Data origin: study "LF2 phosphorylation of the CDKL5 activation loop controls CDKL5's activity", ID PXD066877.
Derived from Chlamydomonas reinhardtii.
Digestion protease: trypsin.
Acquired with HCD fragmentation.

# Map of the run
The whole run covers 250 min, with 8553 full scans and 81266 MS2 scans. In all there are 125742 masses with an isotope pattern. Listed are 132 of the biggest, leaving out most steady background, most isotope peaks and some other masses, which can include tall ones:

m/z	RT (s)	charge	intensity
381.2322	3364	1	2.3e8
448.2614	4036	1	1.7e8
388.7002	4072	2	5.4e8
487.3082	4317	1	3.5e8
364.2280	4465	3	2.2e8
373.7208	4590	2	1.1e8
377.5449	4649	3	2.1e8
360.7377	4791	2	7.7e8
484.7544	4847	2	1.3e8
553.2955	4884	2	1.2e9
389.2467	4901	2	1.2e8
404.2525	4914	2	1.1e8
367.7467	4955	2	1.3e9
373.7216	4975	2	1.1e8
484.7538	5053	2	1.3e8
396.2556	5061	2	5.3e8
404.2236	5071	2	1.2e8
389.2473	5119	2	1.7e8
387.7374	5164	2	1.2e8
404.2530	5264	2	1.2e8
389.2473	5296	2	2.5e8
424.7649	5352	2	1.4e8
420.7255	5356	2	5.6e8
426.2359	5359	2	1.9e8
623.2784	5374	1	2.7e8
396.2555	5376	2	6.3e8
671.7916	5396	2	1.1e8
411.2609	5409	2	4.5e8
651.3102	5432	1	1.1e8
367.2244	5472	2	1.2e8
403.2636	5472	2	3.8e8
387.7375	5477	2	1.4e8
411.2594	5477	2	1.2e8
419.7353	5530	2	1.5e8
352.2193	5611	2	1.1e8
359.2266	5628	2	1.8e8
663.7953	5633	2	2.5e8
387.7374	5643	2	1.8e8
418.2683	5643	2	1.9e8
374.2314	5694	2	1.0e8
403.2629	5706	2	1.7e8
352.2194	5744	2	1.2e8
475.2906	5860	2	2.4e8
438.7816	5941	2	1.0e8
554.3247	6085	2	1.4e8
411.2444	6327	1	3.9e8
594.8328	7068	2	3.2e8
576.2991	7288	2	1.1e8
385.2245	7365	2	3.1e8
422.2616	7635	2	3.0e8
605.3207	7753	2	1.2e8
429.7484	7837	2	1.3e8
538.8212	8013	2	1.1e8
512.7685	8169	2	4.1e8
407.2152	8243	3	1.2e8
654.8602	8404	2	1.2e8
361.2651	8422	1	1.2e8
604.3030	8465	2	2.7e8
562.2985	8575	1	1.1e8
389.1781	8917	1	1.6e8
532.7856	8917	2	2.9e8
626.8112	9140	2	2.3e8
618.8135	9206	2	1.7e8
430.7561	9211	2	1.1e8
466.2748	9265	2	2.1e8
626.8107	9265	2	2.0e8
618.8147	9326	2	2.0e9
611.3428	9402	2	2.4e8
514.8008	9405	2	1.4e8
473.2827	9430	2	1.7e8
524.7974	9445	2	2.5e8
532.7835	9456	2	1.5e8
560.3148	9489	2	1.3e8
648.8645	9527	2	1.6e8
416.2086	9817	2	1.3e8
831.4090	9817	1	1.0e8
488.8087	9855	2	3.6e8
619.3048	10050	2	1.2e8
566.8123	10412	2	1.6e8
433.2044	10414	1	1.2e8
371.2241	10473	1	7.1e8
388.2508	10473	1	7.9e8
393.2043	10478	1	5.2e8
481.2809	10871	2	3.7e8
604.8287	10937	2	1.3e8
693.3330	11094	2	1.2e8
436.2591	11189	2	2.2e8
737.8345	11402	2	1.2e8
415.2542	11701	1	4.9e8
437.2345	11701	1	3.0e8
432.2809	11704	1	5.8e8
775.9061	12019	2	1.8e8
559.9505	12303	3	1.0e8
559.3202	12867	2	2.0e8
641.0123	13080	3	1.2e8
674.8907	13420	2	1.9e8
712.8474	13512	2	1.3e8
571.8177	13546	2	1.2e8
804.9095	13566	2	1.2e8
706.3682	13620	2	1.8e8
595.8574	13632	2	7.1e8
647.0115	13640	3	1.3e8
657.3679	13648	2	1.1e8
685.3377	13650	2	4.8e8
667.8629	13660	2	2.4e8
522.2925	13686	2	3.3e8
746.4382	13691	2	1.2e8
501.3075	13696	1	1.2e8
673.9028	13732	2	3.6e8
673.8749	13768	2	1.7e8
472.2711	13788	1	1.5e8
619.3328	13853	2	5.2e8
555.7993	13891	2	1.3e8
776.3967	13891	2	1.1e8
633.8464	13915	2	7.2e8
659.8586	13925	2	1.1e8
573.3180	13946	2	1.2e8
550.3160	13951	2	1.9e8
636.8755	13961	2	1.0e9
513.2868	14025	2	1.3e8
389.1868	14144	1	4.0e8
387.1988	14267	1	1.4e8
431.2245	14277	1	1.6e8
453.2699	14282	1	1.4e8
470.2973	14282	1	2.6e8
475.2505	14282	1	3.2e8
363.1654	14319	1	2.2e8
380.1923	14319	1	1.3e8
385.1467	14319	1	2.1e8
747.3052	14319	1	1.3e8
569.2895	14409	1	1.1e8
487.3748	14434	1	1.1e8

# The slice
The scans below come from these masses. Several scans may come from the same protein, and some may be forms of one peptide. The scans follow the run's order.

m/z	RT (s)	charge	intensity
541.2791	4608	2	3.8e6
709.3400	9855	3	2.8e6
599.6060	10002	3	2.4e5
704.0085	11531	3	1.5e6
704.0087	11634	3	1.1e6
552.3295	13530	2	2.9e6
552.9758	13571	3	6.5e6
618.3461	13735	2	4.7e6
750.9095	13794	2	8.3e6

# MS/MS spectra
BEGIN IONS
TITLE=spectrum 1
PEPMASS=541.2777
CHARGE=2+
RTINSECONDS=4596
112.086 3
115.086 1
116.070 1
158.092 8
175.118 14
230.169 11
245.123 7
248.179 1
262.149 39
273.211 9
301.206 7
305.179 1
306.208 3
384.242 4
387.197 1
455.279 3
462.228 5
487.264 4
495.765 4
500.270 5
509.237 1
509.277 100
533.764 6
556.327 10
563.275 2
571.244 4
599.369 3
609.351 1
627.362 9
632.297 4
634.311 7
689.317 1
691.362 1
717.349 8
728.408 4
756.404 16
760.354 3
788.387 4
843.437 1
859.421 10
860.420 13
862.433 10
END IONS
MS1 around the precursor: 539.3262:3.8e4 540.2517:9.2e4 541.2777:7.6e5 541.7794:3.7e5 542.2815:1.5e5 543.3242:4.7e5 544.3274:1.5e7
Proposed sequence: [TMT6plex]-AM[Oxidation]ATAESR
Probability: 95%
From: Calcium-dependent protein kinase (CHLRE_19g750597v5, A0A2K3CND8)
Peak assignments:
509.277  parent-CH4SO²⁺
262.149  y2
756.404  b6-CH4SO
175.118  y1
230.169  cleaved tag
556.327  b4-CH4SO
273.211  a1
627.362  b5-CH4SO
717.349  y7-CH4SO
158.092  y1-NH3
634.311  y6
245.123  y2-NH3
301.206  b1
462.228  y4
384.242  b2-CH4SO
455.279  b3-CH4SO
112.086  immonium R-NH3
563.275  y5
843.437  b7-CH4SO
691.362  b5

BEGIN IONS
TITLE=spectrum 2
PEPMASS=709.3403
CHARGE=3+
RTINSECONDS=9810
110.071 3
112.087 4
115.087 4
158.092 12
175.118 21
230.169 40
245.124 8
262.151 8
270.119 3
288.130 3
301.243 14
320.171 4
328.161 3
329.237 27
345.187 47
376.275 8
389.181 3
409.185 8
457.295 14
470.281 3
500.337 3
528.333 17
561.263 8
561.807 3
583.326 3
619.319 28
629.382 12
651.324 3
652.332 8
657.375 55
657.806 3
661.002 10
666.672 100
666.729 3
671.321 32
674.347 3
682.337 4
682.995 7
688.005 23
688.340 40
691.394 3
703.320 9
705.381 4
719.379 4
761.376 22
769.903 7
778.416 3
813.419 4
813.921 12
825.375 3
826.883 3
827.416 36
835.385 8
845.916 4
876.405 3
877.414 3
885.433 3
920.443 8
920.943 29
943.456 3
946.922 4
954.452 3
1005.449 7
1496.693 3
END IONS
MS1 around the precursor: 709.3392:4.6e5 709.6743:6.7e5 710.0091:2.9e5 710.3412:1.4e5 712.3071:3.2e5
Proposed sequence: [TMT6plex]-VQAEPM[Oxidation]REDSITDM[Oxidation]SR
Probability: 99%
From: Calcium-dependent protein kinase (CHLRE_19g750597v5, A0A2K3CND8)
Peak assignments:
657.375  b4
345.187  y3-CH4SO
688.340  parent-CH4SO³⁺ iso1
230.169  cleaved tag
329.237  b1
688.005  parent-CH4SO³⁺
761.376  y7-CH4SO
175.118  y1
528.333  b3
301.243  a1
457.295  b2
158.092  y1-NH3
629.382  a4
561.263  y5-CH4SO
245.124  y2-NH3
409.185  y3
262.151  y2
1005.449  y9-CH4SO
112.087  immonium R-NH3
877.414  y8-CH4SO iso1
674.347  y6-CH4SO
651.324  b9²⁺
876.405  y8-CH4SO
500.337  a3
825.375  y7

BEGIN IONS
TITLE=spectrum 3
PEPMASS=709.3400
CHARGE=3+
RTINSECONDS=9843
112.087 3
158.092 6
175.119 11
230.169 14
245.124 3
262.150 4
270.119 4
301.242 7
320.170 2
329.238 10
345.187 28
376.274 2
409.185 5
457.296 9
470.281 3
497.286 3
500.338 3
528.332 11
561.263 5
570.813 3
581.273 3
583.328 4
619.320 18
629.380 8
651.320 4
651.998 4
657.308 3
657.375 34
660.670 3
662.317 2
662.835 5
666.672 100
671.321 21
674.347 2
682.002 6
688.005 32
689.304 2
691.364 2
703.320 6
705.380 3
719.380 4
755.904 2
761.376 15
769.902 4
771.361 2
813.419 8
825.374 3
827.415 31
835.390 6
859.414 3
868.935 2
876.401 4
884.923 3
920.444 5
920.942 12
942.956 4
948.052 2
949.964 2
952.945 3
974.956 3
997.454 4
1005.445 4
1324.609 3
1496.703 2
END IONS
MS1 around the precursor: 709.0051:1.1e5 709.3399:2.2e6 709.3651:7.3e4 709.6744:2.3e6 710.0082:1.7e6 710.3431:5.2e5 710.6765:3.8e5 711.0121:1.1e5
Same precursor as scan 2. Recurring here: scan 2's b2, b3, b4, b9²⁺, y1, y2, y3 and y7.
Proposed sequence: [TMT6plex]-VQAEPM[Oxidation]REDSITDM[Oxidation]SR
Probability: 99%
From: Calcium-dependent protein kinase (CHLRE_19g750597v5, A0A2K3CND8)
Peak assignments:
657.375  b4
688.005  parent-CH4SO³⁺
345.187  y3-CH4SO
761.376  y7-CH4SO
230.169  cleaved tag
528.332  b3
175.119  y1
329.238  b1
457.296  b2
629.380  a4
301.242  a1
158.092  y1-NH3
409.185  y3
561.263  y5-CH4SO
262.150  y2
1005.445  y9-CH4SO
876.401  y8-CH4SO
651.320  b9²⁺
245.124  y2-NH3
825.374  y7
859.414  b13²⁺
112.087  immonium R-NH3
500.338  a3
674.347  y6-CH4SO

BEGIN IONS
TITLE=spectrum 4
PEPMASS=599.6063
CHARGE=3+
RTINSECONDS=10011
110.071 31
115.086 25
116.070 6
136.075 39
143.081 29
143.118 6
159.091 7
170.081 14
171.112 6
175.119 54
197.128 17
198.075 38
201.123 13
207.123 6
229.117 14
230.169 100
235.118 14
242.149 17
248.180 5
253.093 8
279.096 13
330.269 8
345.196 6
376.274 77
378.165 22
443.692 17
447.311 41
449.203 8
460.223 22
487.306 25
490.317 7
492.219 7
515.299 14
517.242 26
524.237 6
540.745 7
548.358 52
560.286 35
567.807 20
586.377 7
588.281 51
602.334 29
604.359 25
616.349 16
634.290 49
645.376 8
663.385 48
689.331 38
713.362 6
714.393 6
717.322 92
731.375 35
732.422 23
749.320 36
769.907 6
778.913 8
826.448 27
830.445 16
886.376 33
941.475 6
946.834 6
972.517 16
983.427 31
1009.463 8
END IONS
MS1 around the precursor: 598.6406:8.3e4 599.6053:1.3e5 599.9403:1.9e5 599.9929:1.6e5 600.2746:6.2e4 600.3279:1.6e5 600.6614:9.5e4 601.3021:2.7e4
Proposed sequence: [TMT6plex]-DDGAEPPHDGSWER
Probability: 99%
From: Dynein regulatory complex subunit 6 (DRC6, A8JHD7)
Peak assignments:
230.169  cleaved tag
717.322  b5
175.119  y1
588.281  b4
634.290  y5
689.331  a5
749.320  y6
560.286  a4
886.376  y7
110.071  immonium H
983.427  y8
517.242  b3
460.223  b2
443.692  y7²⁺
540.745  y9²⁺
159.091  immonium W
492.219  y8²⁺
345.196  b1

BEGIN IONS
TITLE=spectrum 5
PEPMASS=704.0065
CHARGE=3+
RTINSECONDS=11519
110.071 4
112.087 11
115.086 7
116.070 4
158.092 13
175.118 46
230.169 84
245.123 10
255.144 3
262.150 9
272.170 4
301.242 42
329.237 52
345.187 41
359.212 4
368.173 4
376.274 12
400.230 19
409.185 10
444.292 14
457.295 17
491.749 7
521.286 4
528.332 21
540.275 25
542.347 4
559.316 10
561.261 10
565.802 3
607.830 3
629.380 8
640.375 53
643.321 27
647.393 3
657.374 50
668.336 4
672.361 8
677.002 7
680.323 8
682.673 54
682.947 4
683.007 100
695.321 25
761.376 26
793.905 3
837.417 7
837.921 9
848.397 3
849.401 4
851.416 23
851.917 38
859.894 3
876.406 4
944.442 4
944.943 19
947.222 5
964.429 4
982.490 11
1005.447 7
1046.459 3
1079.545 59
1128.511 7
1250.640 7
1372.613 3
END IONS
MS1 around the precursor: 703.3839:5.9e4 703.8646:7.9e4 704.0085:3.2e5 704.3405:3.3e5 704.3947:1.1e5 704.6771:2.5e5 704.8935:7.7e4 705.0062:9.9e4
Compared with scan 3, this peptide measures about 16.00 Da lighter. The peaks in common include scan 3's b1, b2, b3, b4, y1, y2 and y3. Moved by the same mass, divided by the ion's charge: that scan's b9²⁺ to 643.321, b13²⁺ to 851.416.
Proposed sequence: [TMT6plex]-VQAEPMREDSITDM[Oxidation]SR
Probability: 99%
From: Calcium-dependent protein kinase (CHLRE_19g750597v5, A0A2K3CND8)
Peak assignments:
683.007  parent-CH4SO³⁺ iso1
230.169  cleaved tag
682.673  parent-CH4SO³⁺
329.237  b1
657.374  b4
175.118  y1
301.242  a1
345.187  y3-CH4SO
851.917  b13²⁺ iso1
643.321  b9²⁺
761.376  y7-CH4SO
851.416  b13²⁺
528.332  b3
457.295  b2
158.092  y1-NH3
112.087  immonium R-NH3
409.185  y3
561.261  y5-CH4SO
245.123  y2-NH3
262.150  y2
629.380  a4
1005.447  y9-CH4SO
876.406  y8-CH4SO
521.286  b7²⁺
793.905  b12²⁺

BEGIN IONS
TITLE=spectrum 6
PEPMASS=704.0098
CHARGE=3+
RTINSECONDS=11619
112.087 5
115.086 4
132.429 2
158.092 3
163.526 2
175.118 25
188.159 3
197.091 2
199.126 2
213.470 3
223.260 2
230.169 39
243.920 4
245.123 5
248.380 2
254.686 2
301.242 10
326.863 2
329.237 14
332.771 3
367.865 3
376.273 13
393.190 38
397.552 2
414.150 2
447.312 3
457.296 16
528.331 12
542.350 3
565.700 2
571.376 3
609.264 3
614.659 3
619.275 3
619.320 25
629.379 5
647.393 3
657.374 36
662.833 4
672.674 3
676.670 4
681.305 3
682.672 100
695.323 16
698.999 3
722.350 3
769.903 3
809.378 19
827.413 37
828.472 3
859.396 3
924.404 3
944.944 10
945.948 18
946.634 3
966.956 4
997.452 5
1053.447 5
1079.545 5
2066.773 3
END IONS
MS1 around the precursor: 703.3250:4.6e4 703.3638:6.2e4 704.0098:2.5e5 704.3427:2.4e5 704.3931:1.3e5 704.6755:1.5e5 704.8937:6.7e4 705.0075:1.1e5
The same precursor as scan 5, but 2 min later. A modification may sit on another residue here, which would move the fragments between the two sites. The peaks in common include scan 5's b1, b2, b3, b4 and y1.
Proposed sequence: [TMT6plex]-VQAEPM[Oxidation]REDSITDMSR
Probability: 99%
From: Calcium-dependent protein kinase (CHLRE_19g750597v5, A0A2K3CND8)
Peak assignments:
682.672  parent-CH4SO³⁺
230.169  cleaved tag
393.190  y3
657.374  b4
175.118  y1
809.378  y7
457.296  b2
329.237  b1
528.331  b3
301.242  a1
245.123  y2-NH3
112.087  immonium R-NH3
629.379  a4
1053.447  y9
609.264  y5
722.350  y6
924.404  y8
158.092  y1-NH3

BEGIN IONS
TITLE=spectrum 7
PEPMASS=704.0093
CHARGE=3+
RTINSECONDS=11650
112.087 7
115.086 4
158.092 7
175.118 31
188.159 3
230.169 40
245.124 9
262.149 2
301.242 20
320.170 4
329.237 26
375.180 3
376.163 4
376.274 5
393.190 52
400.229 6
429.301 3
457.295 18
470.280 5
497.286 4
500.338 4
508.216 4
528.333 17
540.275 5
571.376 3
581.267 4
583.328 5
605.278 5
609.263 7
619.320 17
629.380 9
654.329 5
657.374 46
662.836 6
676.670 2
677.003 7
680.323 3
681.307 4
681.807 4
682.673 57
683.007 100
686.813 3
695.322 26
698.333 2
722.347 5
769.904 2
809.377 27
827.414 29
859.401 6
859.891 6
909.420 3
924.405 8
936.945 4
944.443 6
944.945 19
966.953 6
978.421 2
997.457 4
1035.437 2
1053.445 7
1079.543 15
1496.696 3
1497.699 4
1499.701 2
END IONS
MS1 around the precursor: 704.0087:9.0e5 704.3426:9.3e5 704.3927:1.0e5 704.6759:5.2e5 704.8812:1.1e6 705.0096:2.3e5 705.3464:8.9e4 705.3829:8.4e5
The same precursor as scan 6. The peaks in common include scan 6's b4, y1, y3, y5, y6, y7, y8 and y9.
Proposed sequence: [TMT6plex]-VQAEPM[Oxidation]REDSITDMSR
Probability: 99%
From: Calcium-dependent protein kinase (CHLRE_19g750597v5, A0A2K3CND8)
Peak assignments:
683.007  parent-CH4SO³⁺ iso1
682.673  parent-CH4SO³⁺
393.190  y3
657.374  b4
230.169  cleaved tag
175.118  y1
809.377  y7
329.237  b1
301.242  a1
457.295  b2
528.333  b3
245.124  y2-NH3
629.380  a4
924.405  y8
1053.445  y9
112.087  immonium R-NH3
158.092  y1-NH3
609.263  y5
722.347  y6
605.278  y10²⁺
508.216  y4
500.338  a3
376.163  y3-NH3
375.180  y3-H2O
429.301  a2
262.149  y2
1035.437  y9-H2O
698.333  parent-NH3³⁺

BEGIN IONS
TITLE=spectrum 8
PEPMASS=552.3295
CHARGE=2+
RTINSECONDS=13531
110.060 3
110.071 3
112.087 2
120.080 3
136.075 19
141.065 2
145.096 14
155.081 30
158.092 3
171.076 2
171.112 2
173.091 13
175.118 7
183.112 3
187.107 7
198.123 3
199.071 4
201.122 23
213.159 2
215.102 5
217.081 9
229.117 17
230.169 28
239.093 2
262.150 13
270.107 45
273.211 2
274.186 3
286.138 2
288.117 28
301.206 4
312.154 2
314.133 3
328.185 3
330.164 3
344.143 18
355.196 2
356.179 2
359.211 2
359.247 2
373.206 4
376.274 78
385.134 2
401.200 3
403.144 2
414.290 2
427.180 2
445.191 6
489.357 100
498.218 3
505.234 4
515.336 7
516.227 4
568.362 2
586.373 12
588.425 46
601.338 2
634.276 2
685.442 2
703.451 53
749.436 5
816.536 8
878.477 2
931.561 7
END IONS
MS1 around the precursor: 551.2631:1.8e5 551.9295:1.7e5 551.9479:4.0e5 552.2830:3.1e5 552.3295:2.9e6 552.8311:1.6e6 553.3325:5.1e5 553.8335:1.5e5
Proposed sequence: ATDLDVLK[TMT6plex]
Probability: 99%
From: Calcium-dependent protein kinase (CHLRE_19g750597v5, A0A2K3CND8)
Peak assignments:
489.357  y2
376.274  y1
703.451  y4
588.425  y3
270.107  b3-H2O
155.081  b2-H2O
230.169  cleaved tag
288.117  b3
201.122  internal-DL-CO
344.143  internal-DLD
229.117  internal-DL
145.096  a2
173.091  b2
217.081  internal-TD
816.536  y5
931.561  y6
187.107  internal-DV-CO
445.191  internal-TDLD
215.102  internal-DV
373.206  a4
516.227  b5
199.071  internal-TD-H2O
328.185  internal-LDV
330.164  internal-TDL
401.200  b4
498.218  b5-H2O
685.442  y4-H2O
312.154  internal-TDL-H2O
359.247  y1-NH3
213.159  internal-VL

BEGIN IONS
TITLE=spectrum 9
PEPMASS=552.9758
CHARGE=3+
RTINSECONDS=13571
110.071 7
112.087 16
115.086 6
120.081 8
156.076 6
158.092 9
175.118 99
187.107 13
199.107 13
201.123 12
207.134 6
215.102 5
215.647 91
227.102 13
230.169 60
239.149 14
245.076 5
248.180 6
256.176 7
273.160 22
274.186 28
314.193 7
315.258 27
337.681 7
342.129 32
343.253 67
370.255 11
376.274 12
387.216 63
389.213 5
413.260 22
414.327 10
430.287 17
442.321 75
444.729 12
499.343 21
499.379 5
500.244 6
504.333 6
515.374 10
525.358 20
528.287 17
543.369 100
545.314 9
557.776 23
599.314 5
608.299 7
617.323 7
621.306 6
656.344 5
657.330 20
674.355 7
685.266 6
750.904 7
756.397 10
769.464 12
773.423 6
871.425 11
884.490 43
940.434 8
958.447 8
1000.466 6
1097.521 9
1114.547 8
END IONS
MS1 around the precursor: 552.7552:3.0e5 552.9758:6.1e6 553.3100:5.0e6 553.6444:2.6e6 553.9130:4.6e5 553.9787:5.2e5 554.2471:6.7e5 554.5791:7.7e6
Proposed sequence: [TMT6plex]-LVTPEDVEDVRR
Probability: 99%
From: Calcium-dependent protein kinase (CHLRE_19g750597v5, A0A2K3CND8)
Peak assignments:
543.369  b3
175.118  y1
215.647  y3²⁺
442.321  b2
343.253  b1
387.216  y6²⁺
230.169  cleaved tag
884.490  b6
342.129  internal-PED
315.258  a1
557.776  y9²⁺
413.260  y3-NH3
273.160  y4²⁺
525.358  b3-H2O
657.330  y5-NH3
528.287  y4-NH3
430.287  y3
112.087  immonium R-NH3
187.107  internal-DV-CO
227.102  internal-PE
199.107  internal-TP
769.464  b5
201.123  internal-VT
444.729  y7²⁺
871.425  y7-NH3
414.327  a2
515.374  a3
756.397  y6-NH3
158.092  y1-NH3
545.314  y4
1097.521  y9-NH3
1114.547  y9
674.355  y5
314.193  y2-NH3
256.176  internal-VR
608.299  y10²⁺
337.681  y5²⁺
773.423  y6
500.244  y8-H2O²⁺
207.134  y3-NH3²⁺
1000.466  y8-NH3
685.266  internal-PEDVED
215.102  internal-DV
245.076  internal-ED
656.344  y5-H2O

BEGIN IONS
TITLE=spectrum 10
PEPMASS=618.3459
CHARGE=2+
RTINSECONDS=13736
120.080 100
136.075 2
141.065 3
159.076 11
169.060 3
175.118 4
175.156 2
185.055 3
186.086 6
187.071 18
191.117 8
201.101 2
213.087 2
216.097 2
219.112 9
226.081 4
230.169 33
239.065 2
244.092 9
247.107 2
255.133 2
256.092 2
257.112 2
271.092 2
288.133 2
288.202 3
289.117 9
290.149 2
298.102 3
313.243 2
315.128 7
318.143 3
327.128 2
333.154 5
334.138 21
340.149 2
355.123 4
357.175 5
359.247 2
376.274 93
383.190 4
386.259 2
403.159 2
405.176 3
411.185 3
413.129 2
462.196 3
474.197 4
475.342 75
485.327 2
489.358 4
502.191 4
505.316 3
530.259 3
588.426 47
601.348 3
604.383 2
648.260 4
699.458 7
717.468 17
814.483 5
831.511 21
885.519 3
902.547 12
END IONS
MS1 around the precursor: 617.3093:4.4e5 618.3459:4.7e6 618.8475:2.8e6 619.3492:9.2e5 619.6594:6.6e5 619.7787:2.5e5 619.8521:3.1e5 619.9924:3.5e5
Proposed sequence: DAFANELVK[TMT6plex]
Probability: 99%
From: Dynein regulatory complex subunit 6 (DRC6, A8JHD7)
Peak assignments:
120.080  immonium F
376.274  y1
475.342  y2
588.426  y3
230.169  cleaved tag
831.511  y5
334.138  b3
187.071  b2
717.468  y4
902.547  y6
159.076  a2
244.092  internal-NE
219.112  internal-AF
191.117  internal-AF-CO
315.128  internal-ANE
699.458  y4-H2O
186.086  internal-AN
814.483  y5-NH3
357.175  internal-NEL
333.154  internal-FAN
226.081  internal-NE-H2O
502.191  b5-NH3
648.260  b6
405.176  b4
885.519  y6-NH3
462.196  internal-FANE
169.060  b2-H2O
359.247  y1-NH3
216.097  internal-NE-CO
290.149  internal-AFA

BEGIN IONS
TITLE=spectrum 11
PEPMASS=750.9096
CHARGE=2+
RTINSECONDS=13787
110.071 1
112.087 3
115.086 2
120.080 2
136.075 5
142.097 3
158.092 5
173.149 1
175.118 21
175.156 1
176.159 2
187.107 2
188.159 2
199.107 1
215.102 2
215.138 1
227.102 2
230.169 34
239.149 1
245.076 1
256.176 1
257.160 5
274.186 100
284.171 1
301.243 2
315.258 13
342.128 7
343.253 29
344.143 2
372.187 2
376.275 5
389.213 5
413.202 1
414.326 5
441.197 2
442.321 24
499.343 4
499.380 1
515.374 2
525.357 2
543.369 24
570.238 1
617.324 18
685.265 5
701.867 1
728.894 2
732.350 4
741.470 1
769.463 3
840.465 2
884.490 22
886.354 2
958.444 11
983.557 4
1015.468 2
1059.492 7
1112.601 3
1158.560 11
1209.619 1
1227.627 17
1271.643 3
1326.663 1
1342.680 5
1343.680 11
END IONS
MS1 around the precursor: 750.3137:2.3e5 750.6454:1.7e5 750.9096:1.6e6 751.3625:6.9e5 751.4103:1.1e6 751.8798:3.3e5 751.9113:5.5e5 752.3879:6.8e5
Against scan 9, this peptide measures about 156.10 Da lighter. Recurring here: scan 9's b1, b2, b3, b5, b6 and y1. Moved by the same mass: that scan's y3 to 274.186 (y2 here), y4 to 389.213 (y3 here), y6 to 617.324 (y5 here), y9 to 958.444 (y8 here).
Proposed sequence: [TMT6plex]-LVTPEDVEDVR
Probability: 99%
From: Calcium-dependent protein kinase (CHLRE_19g750597v5, A0A2K3CND8)
Peak assignments:
274.186  y2
230.169  cleaved tag
343.253  b1
442.321  b2
543.369  b3
884.490  b6
175.118  y1
617.324  y5
1227.627  b9
315.258  a1
958.444  y8
1158.560  y10
342.128  internal-PED
1059.492  y9
257.160  y2-NH3
158.092  y1-NH3
414.326  a2
389.213  y3
685.265  internal-PEDVED
732.350  y6
983.557  b7
769.463  b5
1112.601  b8
112.087  immonium R-NH3
515.374  a3
441.197  internal-PEDV
344.143  internal-EDV
525.357  b3-H2O
227.102  internal-PE
372.187  y3-NH3
187.107  internal-DV-CO
215.102  internal-DV
741.470  a5
256.176  y2-H2O
570.238  internal-PEDVE
1209.619  b9-H2O
199.107  internal-TP
245.076  internal-ED

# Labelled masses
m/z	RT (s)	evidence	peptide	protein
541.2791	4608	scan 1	[TMT6plex]-AM[Oxidation]ATAESR	Calcium-dependent protein kinase (A0A2K3CND8)
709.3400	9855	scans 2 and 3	[TMT6plex]-VQAEPM[Oxidation]REDSITDM[Oxidation]SR	Calcium-dependent protein kinase (A0A2K3CND8)
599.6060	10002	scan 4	[TMT6plex]-DDGAEPPHDGSWER	DRC6
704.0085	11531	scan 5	[TMT6plex]-VQAEPMREDSITDM[Oxidation]SR	Calcium-dependent protein kinase (A0A2K3CND8)
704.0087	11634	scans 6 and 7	[TMT6plex]-VQAEPM[Oxidation]REDSITDMSR	Calcium-dependent protein kinase (A0A2K3CND8)
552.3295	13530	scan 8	ATDLDVLK[TMT6plex]	Calcium-dependent protein kinase (A0A2K3CND8)
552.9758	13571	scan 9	[TMT6plex]-LVTPEDVEDVRR	Calcium-dependent protein kinase (A0A2K3CND8)
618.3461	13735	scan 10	DAFANELVK[TMT6plex]	DRC6
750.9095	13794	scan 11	[TMT6plex]-LVTPEDVEDVR	Calcium-dependent protein kinase (A0A2K3CND8)

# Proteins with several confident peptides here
- Scans 1, 2, 3, 5, 6, 7, 8, 9 and 11: 5 peptides of Calcium-dependent protein kinase (CHLRE_19g750597v5, A0A2K3CND8). These scans cover residues 70-81, 471-478, 497-512 and 517-524 of its 541 residues.
- Scans 4 and 10: 2 peptides of Dynein regulatory complex subunit 6 (DRC6, A8JHD7). These scans cover residues 15-28 and 75-83 of its 260 residues.